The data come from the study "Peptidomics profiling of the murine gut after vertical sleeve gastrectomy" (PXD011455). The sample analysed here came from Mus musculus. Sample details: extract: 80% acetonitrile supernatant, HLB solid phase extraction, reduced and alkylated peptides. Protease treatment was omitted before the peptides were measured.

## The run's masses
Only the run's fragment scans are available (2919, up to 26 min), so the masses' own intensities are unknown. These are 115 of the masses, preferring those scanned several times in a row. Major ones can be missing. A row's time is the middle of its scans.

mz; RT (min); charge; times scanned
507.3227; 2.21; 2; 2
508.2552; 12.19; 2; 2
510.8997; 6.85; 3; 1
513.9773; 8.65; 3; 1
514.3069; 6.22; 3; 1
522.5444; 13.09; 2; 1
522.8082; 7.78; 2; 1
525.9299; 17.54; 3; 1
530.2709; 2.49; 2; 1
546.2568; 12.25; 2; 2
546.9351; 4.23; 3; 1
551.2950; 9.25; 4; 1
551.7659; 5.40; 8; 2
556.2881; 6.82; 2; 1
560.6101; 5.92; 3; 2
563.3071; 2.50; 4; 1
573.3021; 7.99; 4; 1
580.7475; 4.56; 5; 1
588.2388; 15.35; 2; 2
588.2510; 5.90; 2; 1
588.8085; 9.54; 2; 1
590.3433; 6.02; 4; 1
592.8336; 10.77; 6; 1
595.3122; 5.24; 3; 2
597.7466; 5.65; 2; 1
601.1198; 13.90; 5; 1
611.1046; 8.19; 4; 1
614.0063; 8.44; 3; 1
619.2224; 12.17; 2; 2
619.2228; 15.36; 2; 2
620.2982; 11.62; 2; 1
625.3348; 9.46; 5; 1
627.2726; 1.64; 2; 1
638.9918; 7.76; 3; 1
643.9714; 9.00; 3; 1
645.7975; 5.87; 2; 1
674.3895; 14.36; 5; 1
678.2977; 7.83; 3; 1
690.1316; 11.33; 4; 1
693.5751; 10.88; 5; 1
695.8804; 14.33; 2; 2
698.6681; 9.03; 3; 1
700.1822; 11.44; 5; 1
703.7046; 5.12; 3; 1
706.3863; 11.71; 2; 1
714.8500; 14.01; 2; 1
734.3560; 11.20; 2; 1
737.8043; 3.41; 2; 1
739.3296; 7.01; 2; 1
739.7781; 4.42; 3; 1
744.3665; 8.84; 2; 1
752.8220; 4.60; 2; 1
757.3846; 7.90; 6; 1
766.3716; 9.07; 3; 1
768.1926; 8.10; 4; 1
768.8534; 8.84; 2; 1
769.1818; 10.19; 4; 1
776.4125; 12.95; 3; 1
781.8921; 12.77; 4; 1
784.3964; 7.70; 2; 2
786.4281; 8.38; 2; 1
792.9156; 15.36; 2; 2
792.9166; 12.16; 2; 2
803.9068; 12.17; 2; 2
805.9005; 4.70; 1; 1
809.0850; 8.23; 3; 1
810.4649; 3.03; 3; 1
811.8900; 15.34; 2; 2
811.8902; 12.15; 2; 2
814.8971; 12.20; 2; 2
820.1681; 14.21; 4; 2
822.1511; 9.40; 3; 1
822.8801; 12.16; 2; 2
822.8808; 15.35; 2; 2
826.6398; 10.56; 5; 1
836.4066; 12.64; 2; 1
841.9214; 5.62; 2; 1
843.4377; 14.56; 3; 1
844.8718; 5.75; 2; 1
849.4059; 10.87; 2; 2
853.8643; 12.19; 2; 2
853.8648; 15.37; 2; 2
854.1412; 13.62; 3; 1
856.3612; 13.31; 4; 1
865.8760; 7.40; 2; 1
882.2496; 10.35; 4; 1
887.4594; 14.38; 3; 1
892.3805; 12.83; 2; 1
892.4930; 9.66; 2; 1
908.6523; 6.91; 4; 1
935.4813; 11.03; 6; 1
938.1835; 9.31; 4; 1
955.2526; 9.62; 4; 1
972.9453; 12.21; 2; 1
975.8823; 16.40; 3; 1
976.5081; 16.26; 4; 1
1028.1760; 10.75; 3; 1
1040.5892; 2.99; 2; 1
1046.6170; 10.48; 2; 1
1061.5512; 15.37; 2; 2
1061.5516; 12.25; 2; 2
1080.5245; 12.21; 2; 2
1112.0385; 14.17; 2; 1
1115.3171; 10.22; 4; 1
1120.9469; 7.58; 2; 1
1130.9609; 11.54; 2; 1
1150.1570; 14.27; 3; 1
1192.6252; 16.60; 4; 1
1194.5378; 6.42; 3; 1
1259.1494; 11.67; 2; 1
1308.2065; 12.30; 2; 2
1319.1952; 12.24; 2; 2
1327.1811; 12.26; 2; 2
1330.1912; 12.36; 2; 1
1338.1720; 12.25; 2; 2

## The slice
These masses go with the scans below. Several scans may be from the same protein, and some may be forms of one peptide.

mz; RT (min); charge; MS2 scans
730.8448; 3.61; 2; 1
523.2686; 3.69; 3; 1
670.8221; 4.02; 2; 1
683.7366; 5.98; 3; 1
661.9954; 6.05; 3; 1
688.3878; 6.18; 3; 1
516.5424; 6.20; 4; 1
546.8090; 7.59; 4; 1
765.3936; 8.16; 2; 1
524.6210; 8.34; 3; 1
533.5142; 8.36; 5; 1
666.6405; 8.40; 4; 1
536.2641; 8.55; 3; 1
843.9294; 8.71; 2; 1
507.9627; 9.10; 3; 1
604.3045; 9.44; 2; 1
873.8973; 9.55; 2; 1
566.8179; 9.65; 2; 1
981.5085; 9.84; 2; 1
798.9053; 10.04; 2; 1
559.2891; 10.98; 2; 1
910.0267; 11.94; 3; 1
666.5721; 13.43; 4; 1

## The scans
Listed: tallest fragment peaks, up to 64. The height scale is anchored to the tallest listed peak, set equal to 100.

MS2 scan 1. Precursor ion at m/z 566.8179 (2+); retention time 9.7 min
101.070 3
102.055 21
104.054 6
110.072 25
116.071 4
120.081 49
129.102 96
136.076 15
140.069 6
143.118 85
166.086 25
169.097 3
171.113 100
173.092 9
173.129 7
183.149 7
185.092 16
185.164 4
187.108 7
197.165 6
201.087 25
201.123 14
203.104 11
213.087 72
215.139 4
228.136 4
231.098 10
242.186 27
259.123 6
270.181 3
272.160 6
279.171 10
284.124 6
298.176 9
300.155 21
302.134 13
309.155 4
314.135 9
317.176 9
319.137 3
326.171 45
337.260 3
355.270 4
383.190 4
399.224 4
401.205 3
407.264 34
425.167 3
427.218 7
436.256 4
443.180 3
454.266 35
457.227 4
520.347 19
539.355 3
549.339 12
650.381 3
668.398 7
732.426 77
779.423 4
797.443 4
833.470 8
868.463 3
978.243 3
Ranked matches:
1. VAETPDIKLF | 0.98
Peak assignments:
102.055  imm E
120.081  imm F
143.118  a2
166.086  y1
171.113  b2
173.092  int AE-CO
185.092  int PD-CO
201.087  int AE
203.104  int ET-CO
213.087  int PD
231.098  int ET
242.186  int IK
272.160  a3
279.171  y2
284.124  int AET-H2O
300.155  b3
302.134  int AET
314.135  int TPD
326.171  int PDI
355.270  int IKL
383.190  b4-H2O
401.205  b4
407.264  y3
427.218  int TPDI
443.180  int ETPD
454.266  int PDIK
520.347  y4
732.426  y6
833.470  y7

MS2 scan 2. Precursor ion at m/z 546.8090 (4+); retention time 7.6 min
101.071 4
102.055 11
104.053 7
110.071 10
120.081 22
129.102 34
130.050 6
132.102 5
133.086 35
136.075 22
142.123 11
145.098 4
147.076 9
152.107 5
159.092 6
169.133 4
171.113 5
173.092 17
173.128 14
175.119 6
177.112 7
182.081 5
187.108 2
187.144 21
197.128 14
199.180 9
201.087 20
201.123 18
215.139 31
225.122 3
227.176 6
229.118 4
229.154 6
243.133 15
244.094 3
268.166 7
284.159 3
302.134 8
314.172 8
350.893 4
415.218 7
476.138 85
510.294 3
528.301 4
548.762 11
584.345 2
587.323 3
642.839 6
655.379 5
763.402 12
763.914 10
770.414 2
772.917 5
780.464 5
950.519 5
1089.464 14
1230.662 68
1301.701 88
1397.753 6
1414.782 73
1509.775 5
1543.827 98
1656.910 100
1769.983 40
Ranked matches:
1. LTAEILELAGNAARDNKKTR | 0.90
Peak assignments:
102.055  imm E
145.098  int TA-CO
173.092  int TA
175.119  y1
187.144  a2
197.128  b2-H2O
199.180  int IL-CO
201.087  int AE
215.139  b2
225.122  int EI-H2O
227.176  int IL
243.133  int EI
268.166  b3-H2O
302.134  int TAE
314.172  int AEI
415.218  b4
510.294  b5-H2O
528.301  b5
587.323  y10++
642.839  y12-NH3++
1230.662  y11
1301.701  y12
1397.753  y13-NH3
1414.782  y13
1543.827  y14
1656.910  y15
1769.983  y16

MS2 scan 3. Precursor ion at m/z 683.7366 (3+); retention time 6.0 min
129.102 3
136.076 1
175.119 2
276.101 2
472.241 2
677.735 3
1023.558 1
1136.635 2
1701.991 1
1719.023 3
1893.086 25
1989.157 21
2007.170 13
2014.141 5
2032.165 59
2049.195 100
Ranked matches:
1. SSRAGLQFPVGRVHRLLR | 0.60
Peak assignments:
175.119  y1
677.735  prec-H2O+++
1701.991  y15-NH3
1719.023  y15
2049.195  prec

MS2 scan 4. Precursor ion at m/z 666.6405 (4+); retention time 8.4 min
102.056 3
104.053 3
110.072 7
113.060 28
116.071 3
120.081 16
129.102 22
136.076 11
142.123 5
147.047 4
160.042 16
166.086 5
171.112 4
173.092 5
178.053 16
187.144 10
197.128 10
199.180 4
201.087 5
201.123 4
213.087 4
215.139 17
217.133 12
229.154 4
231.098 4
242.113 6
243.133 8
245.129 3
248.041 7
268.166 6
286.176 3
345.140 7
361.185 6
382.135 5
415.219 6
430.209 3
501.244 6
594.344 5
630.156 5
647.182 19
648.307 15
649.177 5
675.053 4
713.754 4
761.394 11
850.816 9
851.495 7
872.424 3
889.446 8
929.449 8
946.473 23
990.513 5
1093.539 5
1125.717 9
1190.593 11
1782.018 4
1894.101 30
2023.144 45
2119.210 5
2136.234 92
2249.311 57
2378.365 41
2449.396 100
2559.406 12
Against scan 2, the neutral mass is about 479.33 Da heavier. Recurring here: that scan's b2 and b4. Shifted by that mass: that scan's y13 to 1894.101 (y17 here), y14 to 2023.144 (y18 here), y15 to 2136.234 (y19 here), y16 to 2249.311 (y20 here).
Ranked matches:
1. LTAEILELAGNAARDNKKTRIIPR | 0.90
Peak assignments:
102.056  imm E
173.092  int TA
187.144  a2
197.128  b2-H2O
201.087  int AE
215.139  b2
243.133  int EI
268.166  b3-H2O
286.176  b3
415.219  b4
594.344  y16+++
675.053  y18+++
761.394  b15-NH3++
850.816  y23+++
1125.717  y9
1894.101  y17
2023.144  y18
2119.210  y19-NH3
2136.234  y19
2249.311  y20
2378.365  y21
2449.396  y22

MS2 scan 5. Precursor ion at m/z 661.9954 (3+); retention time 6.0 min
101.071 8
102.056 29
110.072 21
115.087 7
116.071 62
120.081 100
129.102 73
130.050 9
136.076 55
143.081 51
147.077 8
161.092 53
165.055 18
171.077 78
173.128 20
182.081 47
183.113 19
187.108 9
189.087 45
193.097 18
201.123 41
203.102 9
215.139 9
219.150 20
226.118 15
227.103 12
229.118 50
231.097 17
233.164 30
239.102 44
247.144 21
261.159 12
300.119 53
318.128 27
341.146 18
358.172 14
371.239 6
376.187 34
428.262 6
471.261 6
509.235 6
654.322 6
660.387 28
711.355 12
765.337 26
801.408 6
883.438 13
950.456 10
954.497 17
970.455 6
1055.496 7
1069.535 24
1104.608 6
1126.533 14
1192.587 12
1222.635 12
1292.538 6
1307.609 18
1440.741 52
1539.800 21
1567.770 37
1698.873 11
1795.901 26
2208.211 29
Ranked matches:
1. STEVFLDGGKGKPQDSVGY | 0.99
Peak assignments:
101.071  imm Q
102.056  imm E
120.081  imm F
136.076  imm Y
161.092  a2
171.077  b2-H2O
182.081  y1
187.108  int SV
189.087  b2
201.123  int EV-CO
203.102  int TE-CO
219.150  int VF-CO
226.118  int PQ
229.118  int EV
231.097  int TE
233.164  int FL-CO
239.102  y2
247.144  int VF
261.159  int FL
300.119  b3-H2O
318.128  b3
341.146  int PQD
358.172  int DGGK
371.239  int GKGK
376.187  int EVF
765.337  y7
950.456  y9
1192.587  y12
1307.609  y13
1567.770  y15
1795.901  y17

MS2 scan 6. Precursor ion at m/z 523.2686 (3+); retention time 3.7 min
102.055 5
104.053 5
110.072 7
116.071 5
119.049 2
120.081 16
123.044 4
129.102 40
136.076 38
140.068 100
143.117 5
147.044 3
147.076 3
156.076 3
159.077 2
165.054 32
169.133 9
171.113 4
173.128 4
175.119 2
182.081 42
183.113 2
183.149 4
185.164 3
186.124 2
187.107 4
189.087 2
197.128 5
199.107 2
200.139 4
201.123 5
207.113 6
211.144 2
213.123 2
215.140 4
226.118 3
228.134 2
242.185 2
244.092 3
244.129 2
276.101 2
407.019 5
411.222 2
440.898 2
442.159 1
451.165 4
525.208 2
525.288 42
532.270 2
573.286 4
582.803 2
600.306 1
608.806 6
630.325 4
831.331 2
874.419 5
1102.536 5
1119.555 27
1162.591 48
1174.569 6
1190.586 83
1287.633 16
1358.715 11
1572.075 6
Ranked matches:
1. KGNYSERVGAGAPVY | 0.90
Peak assignments:
102.055  imm E
136.076  imm Y
182.081  y1
186.124  b2
226.118  int GAP
228.134  int VGA
1102.536  b11-NH3
1119.555  b11
1162.591  a12
1190.586  b12
1287.633  b13

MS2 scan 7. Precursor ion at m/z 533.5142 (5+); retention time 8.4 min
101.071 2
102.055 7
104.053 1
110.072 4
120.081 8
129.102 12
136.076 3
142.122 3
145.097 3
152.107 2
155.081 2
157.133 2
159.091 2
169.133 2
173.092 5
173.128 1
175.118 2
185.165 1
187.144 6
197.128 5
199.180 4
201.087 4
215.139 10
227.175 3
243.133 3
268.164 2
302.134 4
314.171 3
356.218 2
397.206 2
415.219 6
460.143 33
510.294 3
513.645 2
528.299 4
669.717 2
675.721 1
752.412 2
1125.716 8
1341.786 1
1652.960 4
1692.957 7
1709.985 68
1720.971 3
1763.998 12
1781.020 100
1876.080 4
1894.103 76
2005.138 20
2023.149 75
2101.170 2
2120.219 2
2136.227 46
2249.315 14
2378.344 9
The same neutral mass as scan 4, in a different charge state and at about the same time. Shared peaks include that scan's b2, b4, y9, y17, y18, y19, y20 and y21.
Ranked matches:
1. LTAEILELAGNAARDNKKTRIIPR | 0.99
Peak assignments:
102.055  imm E
145.097  int TA-CO
155.081  int TA-H2O
173.092  int TA
175.118  y1
187.144  a2
197.128  b2-H2O
199.180  int IL-CO
201.087  int AE
215.139  b2
227.175  int IL
243.133  int EI
268.164  b3-H2O
302.134  int TAE
314.171  int AEI
356.218  int EIL
397.206  b4-H2O
415.219  b4
510.294  b5-H2O
513.645  y13+++
528.299  b5
752.412  b7-H2O
1125.716  y9
1652.960  y14
1692.957  y15-NH3
1709.985  y15
1763.998  y16-NH3
1781.020  y16
1876.080  y17-H2O
1894.103  y17
2005.138  y18-H2O
2023.149  y18
2136.227  y19
2249.315  y20
2378.344  y21

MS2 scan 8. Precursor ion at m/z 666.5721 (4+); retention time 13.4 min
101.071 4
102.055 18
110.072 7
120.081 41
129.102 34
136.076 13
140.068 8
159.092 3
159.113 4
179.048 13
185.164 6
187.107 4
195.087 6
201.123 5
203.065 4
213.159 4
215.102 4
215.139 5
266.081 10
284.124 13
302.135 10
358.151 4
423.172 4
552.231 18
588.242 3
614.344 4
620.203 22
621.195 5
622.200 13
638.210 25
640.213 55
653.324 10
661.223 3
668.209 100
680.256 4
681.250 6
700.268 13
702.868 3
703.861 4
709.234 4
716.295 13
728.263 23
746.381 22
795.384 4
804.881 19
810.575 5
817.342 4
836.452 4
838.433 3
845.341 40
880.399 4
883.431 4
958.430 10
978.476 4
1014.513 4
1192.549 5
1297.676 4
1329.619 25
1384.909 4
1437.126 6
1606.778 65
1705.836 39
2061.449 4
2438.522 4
Ranked matches:
1. GHYTEGAELVDSVLDVVRKEAESC(cam) | 0.99
Peak assignments:
102.055  imm E
110.072  imm H
136.076  imm Y
179.048  y1
195.087  b2
266.081  y2
284.124  int VDS-H2O
302.135  int VDS
358.151  b3
423.172  b8++
588.242  b5
653.324  y11++
702.868  y12++
716.295  b7
746.381  y13++
795.384  y14-NH3++
817.342  a8
845.341  b8
958.430  b9
978.476  y8
1192.549  y10
1606.778  y14
1705.836  y15

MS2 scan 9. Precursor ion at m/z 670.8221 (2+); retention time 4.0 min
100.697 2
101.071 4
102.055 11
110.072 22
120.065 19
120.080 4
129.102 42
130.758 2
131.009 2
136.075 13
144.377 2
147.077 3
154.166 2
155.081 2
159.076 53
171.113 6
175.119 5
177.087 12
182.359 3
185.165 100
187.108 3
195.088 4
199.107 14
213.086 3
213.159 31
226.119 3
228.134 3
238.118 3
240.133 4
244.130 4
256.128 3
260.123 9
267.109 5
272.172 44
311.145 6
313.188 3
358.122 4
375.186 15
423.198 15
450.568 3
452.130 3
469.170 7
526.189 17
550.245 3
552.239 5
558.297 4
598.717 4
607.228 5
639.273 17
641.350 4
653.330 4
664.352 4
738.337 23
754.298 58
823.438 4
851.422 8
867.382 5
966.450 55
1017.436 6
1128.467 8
Ranked matches:
1. VISDEHGIDPTGT | 0.99
Peak assignments:
102.055  y1-H2O
110.072  imm H
120.065  y1
159.076  y2-H2O
171.113  int GI
177.087  y2
185.165  a2
195.088  int HG
199.107  int PT
213.086  int DP
213.159  b2
238.118  int PTG-H2O
256.128  int PTG
260.123  y3-H2O
267.109  int EH
375.186  y4
423.198  int HGID
469.170  int SDEH
738.337  b7
851.422  b8
966.450  b9
1128.467  y11

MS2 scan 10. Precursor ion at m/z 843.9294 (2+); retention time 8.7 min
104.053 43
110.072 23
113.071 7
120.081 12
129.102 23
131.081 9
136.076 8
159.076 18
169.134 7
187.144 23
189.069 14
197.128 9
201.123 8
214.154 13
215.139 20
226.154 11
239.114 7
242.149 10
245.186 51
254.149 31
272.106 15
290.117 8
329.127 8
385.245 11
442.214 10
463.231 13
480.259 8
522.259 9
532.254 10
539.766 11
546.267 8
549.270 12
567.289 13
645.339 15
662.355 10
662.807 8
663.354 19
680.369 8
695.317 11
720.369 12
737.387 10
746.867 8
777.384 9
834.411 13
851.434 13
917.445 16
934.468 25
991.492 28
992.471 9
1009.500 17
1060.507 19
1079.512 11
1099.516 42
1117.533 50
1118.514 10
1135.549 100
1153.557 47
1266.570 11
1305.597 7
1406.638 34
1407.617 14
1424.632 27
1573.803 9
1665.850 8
Ranked matches:
1. QLTHSLGGGTGSGMGTLL | 0.99
Peak assignments:
104.053  imm M
110.072  imm H
131.081  int GT-CO
159.076  int GT
187.144  int LT-CO
189.069  int GM
197.128  int LT-H2O
201.123  int SL
214.154  a2
215.139  int LT
239.114  int TH
242.149  b2
245.186  y2
272.106  int MGT-H2O
290.117  int MGT
385.245  y4-H2O
463.231  b4-NH3
480.259  b4
539.766  b12-H2O++
549.270  b5-H2O
567.289  b5
662.355  b6-H2O
662.807  b15-NH3++
663.354  b6-NH3
680.369  b6
720.369  b7-NH3
737.387  b7
777.384  b8-NH3
834.411  b9-NH3
851.434  b9
934.468  b10-H2O
991.492  b11-H2O
992.471  b11-NH3
1009.500  b11
1079.512  b12-NH3
1135.549  b13-H2O
1153.557  b13
1266.570  b14-H2O
1424.632  b16-H2O

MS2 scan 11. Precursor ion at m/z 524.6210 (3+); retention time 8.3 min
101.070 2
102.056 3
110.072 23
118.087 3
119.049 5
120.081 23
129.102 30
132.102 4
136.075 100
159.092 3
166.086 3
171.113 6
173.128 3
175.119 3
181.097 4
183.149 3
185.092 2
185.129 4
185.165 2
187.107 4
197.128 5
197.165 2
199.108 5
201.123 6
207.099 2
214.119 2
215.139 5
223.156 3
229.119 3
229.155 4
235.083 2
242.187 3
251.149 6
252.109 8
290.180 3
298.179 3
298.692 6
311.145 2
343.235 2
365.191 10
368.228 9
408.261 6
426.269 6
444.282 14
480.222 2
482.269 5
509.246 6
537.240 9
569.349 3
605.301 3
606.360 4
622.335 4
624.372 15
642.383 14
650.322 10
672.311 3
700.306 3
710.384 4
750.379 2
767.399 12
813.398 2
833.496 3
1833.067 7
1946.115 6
Ranked matches:
1. KLTTPTYGDLNHLV | 0.99
Peak assignments:
110.072  imm H
118.087  y1
136.075  imm Y
171.113  int TP-CO
181.097  int TP-H2O
197.128  int LT-H2O
199.108  int TP
201.123  int DL-CO
215.139  int LT
223.156  int HL-CO
229.119  int DL
242.187  b2
251.149  int HL
252.109  int NH
298.179  y5++
343.235  b3
365.191  int LNH
368.228  y3
426.269  b4-H2O
444.282  b4
480.222  int DLNH
482.269  y4
624.372  b6-H2O
642.383  b6
710.384  y6
750.379  y7-NH3
767.399  y7

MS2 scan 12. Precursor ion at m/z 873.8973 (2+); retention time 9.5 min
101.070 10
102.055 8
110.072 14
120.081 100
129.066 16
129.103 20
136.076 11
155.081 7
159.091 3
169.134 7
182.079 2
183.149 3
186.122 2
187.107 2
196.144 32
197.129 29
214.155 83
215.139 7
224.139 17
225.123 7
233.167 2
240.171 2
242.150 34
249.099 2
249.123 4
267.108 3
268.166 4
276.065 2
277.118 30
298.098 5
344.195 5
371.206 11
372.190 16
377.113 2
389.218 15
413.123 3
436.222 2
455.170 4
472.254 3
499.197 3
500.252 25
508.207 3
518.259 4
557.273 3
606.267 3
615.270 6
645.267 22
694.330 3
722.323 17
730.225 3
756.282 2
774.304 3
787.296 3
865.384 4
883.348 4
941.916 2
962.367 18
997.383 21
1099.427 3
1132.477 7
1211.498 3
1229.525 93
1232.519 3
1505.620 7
Ranked matches:
1. QIFEPGLGMEHC(cam)DTL | 0.99
Peak assignments:
101.070  a1
102.055  imm E
110.072  imm H
120.081  imm F
155.081  int PG
214.155  a2
215.139  y2-H2O
224.139  b2-H2O
225.123  b2-NH3
242.150  b2
249.099  int EH-H2O
249.123  int FE-CO
267.108  int EH
268.166  int PGL
276.065  int C(cam)D
277.118  int FE
298.098  int HC(cam)
371.206  b3-H2O
372.190  b3-NH3
377.113  int C(cam)DT
389.218  b3
413.123  int HC(cam)D
455.170  int GMEH
500.252  b4-H2O
508.207  y4
518.259  b4
606.267  y11-H2O++
615.270  y11++
645.267  y5
774.304  y6
865.384  prec-NH3++
962.367  y8
1132.477  y10
1229.525  y11
1505.620  y13

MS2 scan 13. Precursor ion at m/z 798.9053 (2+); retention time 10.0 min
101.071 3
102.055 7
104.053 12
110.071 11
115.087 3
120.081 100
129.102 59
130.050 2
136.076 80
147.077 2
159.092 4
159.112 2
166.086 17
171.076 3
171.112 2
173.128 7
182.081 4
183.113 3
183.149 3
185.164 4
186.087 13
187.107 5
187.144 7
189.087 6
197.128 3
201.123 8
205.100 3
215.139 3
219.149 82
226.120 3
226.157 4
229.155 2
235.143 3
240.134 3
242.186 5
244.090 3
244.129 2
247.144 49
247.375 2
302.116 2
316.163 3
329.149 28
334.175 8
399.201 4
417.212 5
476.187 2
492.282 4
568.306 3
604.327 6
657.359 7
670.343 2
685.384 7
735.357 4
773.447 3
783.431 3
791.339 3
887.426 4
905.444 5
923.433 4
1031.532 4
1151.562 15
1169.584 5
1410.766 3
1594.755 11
Ranked matches:
1. FVSTMSSSIKTVYF | 0.99
Peak assignments:
104.053  imm M
120.081  imm F
136.076  imm Y
159.112  int VS-CO
166.086  y1
171.076  int ST-H2O
173.128  int SI-CO
183.113  int SI-H2O
187.107  int VS
189.087  int ST
201.123  int SI
219.149  a2
242.186  int IK
247.144  b2
316.163  b3-H2O
329.149  y2
334.175  b3
417.212  b4-H2O
492.282  int KTVY
657.359  y5
1031.532  y9
1151.562  b11-H2O
1169.584  b11

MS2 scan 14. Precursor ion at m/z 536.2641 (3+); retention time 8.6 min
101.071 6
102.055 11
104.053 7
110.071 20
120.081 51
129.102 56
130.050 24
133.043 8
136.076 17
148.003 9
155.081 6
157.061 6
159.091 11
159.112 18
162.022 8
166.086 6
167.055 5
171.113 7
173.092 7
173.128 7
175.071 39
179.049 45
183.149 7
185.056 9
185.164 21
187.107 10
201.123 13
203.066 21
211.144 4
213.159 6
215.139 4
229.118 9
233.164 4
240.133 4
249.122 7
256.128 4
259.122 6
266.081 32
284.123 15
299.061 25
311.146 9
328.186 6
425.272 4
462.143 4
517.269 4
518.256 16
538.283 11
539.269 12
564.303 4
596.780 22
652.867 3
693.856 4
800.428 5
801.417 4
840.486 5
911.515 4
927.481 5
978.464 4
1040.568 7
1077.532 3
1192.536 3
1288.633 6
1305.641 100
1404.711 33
Compared with scan 8, this peptide measures about 1056.49 Da lighter. Recurring here: that scan's y1, y2 and y8.
Ranked matches:
1. DSVLDVVRKEAESC(cam) | 0.99
Peak assignments:
102.055  imm E
133.043  imm C(cam)
159.112  int SV-CO
175.071  a2
179.049  y1
185.056  b2-H2O
185.164  int VL-CO
187.107  int SV
201.123  int LD-CO
203.066  b2
213.159  int VL
229.118  int LD
266.081  y2
284.123  b3-H2O
328.186  int VLD
539.269  y9++
596.780  y10++
693.856  y12-H2O++
978.464  y8
1077.532  y9
1305.641  y11
1404.711  y12

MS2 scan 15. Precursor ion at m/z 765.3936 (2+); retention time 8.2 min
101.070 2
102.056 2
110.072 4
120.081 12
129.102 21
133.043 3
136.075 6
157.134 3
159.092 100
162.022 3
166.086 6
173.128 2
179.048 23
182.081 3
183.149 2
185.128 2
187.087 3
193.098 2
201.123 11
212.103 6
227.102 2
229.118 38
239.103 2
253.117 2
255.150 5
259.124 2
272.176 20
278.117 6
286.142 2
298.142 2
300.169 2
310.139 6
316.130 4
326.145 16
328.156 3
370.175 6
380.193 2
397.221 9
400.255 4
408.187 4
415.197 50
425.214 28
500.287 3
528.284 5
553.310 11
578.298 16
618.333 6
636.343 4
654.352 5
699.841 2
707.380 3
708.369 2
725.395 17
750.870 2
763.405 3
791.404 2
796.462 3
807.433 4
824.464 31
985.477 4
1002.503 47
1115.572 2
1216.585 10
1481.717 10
Ranked matches:
1. VEWIPNNVKTAVC(cam) | 0.99
Peak assignments:
102.056  imm E
133.043  imm C(cam)
159.092  imm W
179.048  y1
201.123  a2
212.103  int PN
229.118  b2
272.176  int WI-CO
278.117  y2
300.169  int WI
316.130  int EW
326.145  int PNN
397.221  int WIP
400.255  int VKTA
415.197  b3
425.214  int PNNV
500.287  a4
528.284  b4
553.310  int PNNVK
578.298  y5
654.352  int PNNVKT
791.404  y7
985.477  y9-NH3
1002.503  y9

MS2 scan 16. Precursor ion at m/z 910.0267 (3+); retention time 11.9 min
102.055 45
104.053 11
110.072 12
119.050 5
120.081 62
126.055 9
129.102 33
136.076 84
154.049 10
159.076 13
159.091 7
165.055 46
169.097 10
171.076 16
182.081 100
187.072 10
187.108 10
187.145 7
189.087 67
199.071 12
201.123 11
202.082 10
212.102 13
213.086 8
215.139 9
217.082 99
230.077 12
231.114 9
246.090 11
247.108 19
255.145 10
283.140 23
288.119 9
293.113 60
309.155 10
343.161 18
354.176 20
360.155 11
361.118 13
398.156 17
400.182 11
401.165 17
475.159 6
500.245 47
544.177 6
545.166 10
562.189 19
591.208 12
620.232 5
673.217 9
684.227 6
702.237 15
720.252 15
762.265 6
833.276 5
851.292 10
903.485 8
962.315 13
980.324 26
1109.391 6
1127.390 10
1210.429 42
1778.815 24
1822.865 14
Ranked matches:
1. TGEGMDEMEFTEAESNMNDLVSEY | 0.90
Peak assignments:
102.055  imm E
104.053  imm M
120.081  imm F
136.076  imm Y
159.076  b2
182.081  y1
288.119  b3
293.113  y2-H2O
343.161  int NDL
361.118  int MND
398.156  y3
475.159  int NMND
591.208  b6
702.237  b7-H2O
720.252  b7
833.276  b8-H2O
851.292  b8
962.315  b9-H2O
1109.391  b10-H2O
1210.429  b11-H2O

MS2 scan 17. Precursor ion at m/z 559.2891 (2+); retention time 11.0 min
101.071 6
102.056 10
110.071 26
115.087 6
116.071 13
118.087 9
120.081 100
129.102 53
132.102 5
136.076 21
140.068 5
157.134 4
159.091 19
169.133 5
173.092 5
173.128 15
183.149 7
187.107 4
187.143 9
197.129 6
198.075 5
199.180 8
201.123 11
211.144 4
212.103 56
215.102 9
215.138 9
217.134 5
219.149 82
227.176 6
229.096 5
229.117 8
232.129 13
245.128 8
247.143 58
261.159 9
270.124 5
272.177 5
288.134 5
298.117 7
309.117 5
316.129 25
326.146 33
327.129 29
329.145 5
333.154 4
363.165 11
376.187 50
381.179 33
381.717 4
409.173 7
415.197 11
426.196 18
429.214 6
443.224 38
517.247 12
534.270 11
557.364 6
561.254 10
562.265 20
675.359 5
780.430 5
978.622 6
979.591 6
Ranked matches:
1. FVEWIPNNV | 0.95
Peak assignments:
102.056  imm E
118.087  y1
120.081  imm F
159.091  imm W
183.149  int IP-CO
201.123  int VE-CO
211.144  int IP
212.103  int PN
215.102  y2-NH3
219.149  a2
229.117  int VE
232.129  y2
247.143  b2
288.134  int EW-CO
298.117  int EW-H2O
316.129  int EW
326.146  int PNN
329.145  y3-NH3
376.187  b3
415.197  int VEW
426.196  y4-NH3
429.214  int EWI
443.224  y4
534.270  a4
562.265  b4
675.359  b5

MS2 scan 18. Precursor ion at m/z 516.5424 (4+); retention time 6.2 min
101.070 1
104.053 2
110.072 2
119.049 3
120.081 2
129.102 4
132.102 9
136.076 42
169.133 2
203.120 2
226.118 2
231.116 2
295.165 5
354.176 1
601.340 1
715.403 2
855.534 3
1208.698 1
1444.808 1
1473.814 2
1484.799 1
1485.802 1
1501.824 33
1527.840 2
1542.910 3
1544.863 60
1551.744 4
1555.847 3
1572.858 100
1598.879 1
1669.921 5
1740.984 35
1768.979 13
Ranked matches:
1. LLRKGNYSERVGAGAPVYL | 0.90
Peak assignments:
132.102  y1
136.076  imm Y
226.118  int GAP
295.165  y2
1444.808  b13
1484.799  b14-NH3
1485.802  b14-NH3 13C
1501.824  b14
1544.863  a15
1572.858  b15
1669.921  b16
1740.984  a17
1768.979  b17

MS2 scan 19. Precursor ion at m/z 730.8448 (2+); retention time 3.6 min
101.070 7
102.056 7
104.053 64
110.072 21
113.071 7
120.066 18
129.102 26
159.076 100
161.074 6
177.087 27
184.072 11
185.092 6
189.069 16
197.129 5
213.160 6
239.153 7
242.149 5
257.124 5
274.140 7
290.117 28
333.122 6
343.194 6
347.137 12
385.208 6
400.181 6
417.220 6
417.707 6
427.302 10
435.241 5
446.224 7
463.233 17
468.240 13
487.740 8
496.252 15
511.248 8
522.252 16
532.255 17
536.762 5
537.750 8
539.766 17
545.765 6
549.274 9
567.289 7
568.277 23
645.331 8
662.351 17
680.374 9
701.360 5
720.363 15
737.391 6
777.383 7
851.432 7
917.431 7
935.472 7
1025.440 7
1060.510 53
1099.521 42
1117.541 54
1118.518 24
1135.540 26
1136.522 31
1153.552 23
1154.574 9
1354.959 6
Against scan 10, this peptide measures about 226.17 Da lighter. Recurring here: scan 10's b2, b5, b6, b7, b9 and b13.
Ranked matches:
1. QLTHSLGGGTGSGMGT | 0.99
Peak assignments:
101.070  a1
102.056  y1-H2O
104.053  imm M
110.072  imm H
120.066  y1
159.076  y2-H2O
161.074  int GM-CO
177.087  y2
189.069  int GM
242.149  b2
290.117  y3-H2O
333.122  int GSGM
343.194  b3
347.137  y4-H2O
417.220  b9-H2O++
417.707  b9-NH3++
463.233  b4-NH3
468.240  b10-NH3++
496.252  b11-H2O++
539.766  b12-H2O++
549.274  b5-H2O
567.289  b5
568.277  b13-H2O++
662.351  b6-H2O
680.374  b6
720.363  b7-NH3
737.391  b7
777.383  b8-NH3
851.432  b9
935.472  b10-NH3
1135.540  b13-H2O
1136.522  b13-NH3
1153.552  b13

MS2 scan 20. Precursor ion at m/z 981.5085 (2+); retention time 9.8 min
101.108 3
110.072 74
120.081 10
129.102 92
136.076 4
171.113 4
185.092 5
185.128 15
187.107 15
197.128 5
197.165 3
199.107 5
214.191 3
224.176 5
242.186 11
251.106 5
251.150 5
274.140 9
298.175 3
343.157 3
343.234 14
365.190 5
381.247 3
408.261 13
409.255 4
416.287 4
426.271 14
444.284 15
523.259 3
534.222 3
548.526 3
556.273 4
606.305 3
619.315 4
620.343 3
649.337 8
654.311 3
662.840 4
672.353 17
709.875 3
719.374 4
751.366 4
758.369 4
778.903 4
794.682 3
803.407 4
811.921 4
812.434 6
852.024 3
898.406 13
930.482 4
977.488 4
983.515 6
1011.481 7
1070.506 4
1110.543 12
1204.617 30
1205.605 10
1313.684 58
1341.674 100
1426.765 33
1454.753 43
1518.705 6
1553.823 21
Against scan 11, this peptide measures about 390.16 Da heavier. Shared peaks include that scan's b2, b3 and b4.
Ranked matches:
1. KLTTPTYGDLNHLVSATM | 0.99
Peak assignments:
101.108  a1
110.072  imm H
136.076  imm Y
171.113  int TP-CO
187.107  int VS
199.107  int TP
214.191  a2
224.176  b2-H2O
242.186  b2
251.106  y2
251.150  int HL
343.157  int DLN
343.234  b3
365.190  int LNH
416.287  a4
426.271  b4-H2O
444.284  b4
662.840  b12-NH3++
719.374  b13-NH3++
811.921  b15-H2O++
812.434  b15-NH3++
977.488  b9
1204.617  b11
1313.684  a12
1341.674  b12
1426.765  a13
1454.753  b13
1518.705  y14
1553.823  b14

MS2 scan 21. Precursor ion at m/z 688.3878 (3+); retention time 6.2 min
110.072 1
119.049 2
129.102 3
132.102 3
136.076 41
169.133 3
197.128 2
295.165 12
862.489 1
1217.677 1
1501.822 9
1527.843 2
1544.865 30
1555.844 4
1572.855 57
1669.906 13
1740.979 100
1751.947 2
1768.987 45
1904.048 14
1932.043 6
Same neutral mass as scan 18, in a different charge state and at about the same time. Recurring here: that scan's b14, b15, b16, b17, y1 and y2.
Ranked matches:
1. LLRKGNYSERVGAGAPVYL | 0.90
Peak assignments:
132.102  y1
136.076  imm Y
169.133  int PV-CO
197.128  int PV
295.165  y2
1217.677  b10
1501.822  b14
1544.865  a15
1555.844  b15-NH3
1572.855  b15
1669.906  b16
1740.979  a17
1751.947  b17-NH3
1768.987  b17
1904.048  a18
1932.043  b18

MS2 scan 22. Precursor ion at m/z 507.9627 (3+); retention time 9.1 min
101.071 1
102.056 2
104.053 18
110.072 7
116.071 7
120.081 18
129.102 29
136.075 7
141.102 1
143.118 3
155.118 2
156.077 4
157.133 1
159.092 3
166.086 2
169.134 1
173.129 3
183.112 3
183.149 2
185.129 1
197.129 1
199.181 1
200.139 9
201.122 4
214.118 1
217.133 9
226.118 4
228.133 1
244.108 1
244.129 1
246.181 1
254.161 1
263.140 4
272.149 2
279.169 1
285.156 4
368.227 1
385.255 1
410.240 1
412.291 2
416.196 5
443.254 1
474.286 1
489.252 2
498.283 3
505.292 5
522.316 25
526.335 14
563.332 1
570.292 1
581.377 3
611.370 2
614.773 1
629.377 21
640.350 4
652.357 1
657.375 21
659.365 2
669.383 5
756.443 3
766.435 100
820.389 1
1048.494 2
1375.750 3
Ranked matches:
1. KLAVNMVPFPRLH | 0.95
Peak assignments:
104.053  imm M
110.072  imm H
120.081  imm F
156.077  y1
157.133  int LA-CO
169.134  int VP-CO
185.129  int LA
197.129  int VP
214.118  int VN
254.161  int PR
285.156  int AVN
412.291  b4
416.196  int AVNM
498.283  int PFPR
505.292  y4-NH3
522.316  y4
526.335  b5
611.370  int PFPRL
629.377  a6
640.350  b6-NH3
652.357  y5-NH3
657.375  b6
669.383  y5
756.443  b7
766.435  y6

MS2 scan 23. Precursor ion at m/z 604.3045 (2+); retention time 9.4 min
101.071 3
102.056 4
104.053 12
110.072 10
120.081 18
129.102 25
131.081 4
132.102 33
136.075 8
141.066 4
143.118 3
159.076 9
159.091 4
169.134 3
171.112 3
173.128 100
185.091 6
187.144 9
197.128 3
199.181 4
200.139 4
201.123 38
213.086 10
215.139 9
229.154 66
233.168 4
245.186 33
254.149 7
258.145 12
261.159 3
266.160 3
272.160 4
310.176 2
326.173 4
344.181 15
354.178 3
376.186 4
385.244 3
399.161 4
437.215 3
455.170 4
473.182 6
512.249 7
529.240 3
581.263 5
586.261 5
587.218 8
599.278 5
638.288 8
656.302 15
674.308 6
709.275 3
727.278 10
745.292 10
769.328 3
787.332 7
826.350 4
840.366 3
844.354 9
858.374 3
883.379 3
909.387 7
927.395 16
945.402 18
Relative to scan 10, the neutral mass is about 479.25 Da lighter. Shared peaks include scan 10's y2. Moved by the same mass: that scan's b6 to 201.123 (b2 here), b7 to 258.145 (b3 here), b13 to 674.308 (b9 here).
Ranked matches:
1. SLGGGTGSGMGTLL | 0.90
Peak assignments:
104.053  imm M
131.081  int GT-CO
132.102  y1
141.066  int GT-H2O
143.118  int LG-CO
159.076  int GT
171.112  int LG
173.128  a2
187.144  int TL-CO
197.128  int TL-H2O
201.123  b2
215.139  int TL
245.186  y2
254.149  int GTL-H2O
258.145  b3
272.160  int GTL
354.178  b5-H2O
385.244  y4-H2O
512.249  b7-H2O
599.278  b8-H2O
656.302  b9-H2O
674.308  b9
787.332  b10-H2O
844.354  b11-H2O
945.402  b12-H2O

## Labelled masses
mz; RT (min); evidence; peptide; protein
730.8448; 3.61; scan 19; QLTHSLGGGTGSGMGT; Tubb4b (or a close relative)
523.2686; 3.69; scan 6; KGNYSERVGAGAPVY; H2ac4 (or a close relative)
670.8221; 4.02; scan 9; VISDEHGIDPTGT; Tubb4b (or a close relative)
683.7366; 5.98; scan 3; SSRAGLQFPVGRVHRLLR (uncertain); H2ac4 (or a close relative), if the peptide is right
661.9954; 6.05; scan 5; STEVFLDGGKGKPQDSVGY; Mttp
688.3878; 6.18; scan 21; LLRKGNYSERVGAGAPVYL; H2ac4 (or a close relative)
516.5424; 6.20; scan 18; LLRKGNYSERVGAGAPVYL; H2ac4 (or a close relative)
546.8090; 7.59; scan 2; LTAEILELAGNAARDNKKTR; H2ac4 (or a close relative)
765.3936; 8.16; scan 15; VEWIPNNVKTAVC(cam); Tubb4b (or a close relative)
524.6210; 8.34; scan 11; KLTTPTYGDLNHLV; Tubb4b (or a close relative)
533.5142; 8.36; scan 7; LTAEILELAGNAARDNKKTRIIPR; H2ac4 (or a close relative)
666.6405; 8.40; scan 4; LTAEILELAGNAARDNKKTRIIPR; H2ac4 (or a close relative)
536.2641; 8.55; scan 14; DSVLDVVRKEAESC(cam); Tubb4b (or a close relative)
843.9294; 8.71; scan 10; QLTHSLGGGTGSGMGTLL; Tubb4b (or a close relative)
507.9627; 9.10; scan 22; KLAVNMVPFPRLH; Tubb4b (or a close relative)
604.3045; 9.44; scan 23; SLGGGTGSGMGTLL; Tubb4b (or a close relative)
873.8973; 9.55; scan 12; QIFEPGLGMEHC(cam)DTL; Cnn1
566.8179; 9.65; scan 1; VAETPDIKLF; Rps5
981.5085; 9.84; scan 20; KLTTPTYGDLNHLVSATM; Tubb4b (or a close relative)
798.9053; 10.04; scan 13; FVSTMSSSIKTVYF; Macroh2a1
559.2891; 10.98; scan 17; FVEWIPNNV; Tubb4b (or a close relative)
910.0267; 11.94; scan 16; TGEGMDEMEFTEAESNMNDLVSEY; Tubb4b (or a close relative)
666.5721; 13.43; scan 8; GHYTEGAELVDSVLDVVRKEAESC(cam); Tubb4b (or a close relative)

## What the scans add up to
- Scans 2, 4, 6, 7, 18 and 21: 4 peptides of Histone H2A type 1-B (H2ac4, C0HKE1). These scans cover residues 34-52 and 59-82 of its 130 residues. Each could also come from a close relative. Scan 3 may belong here too.
- Scans 8, 9, 10, 11, 14, 15, 16, 17, 19, 20, 22 and 23: 12 peptides of Tubulin beta-4B chain (Tubb4b, P68372). These scans cover residues 23-35, 104-127, 134-151, 216-233, 252-264, 341-354 and 399-422 of its 445 residues. Each could also come from a close relative.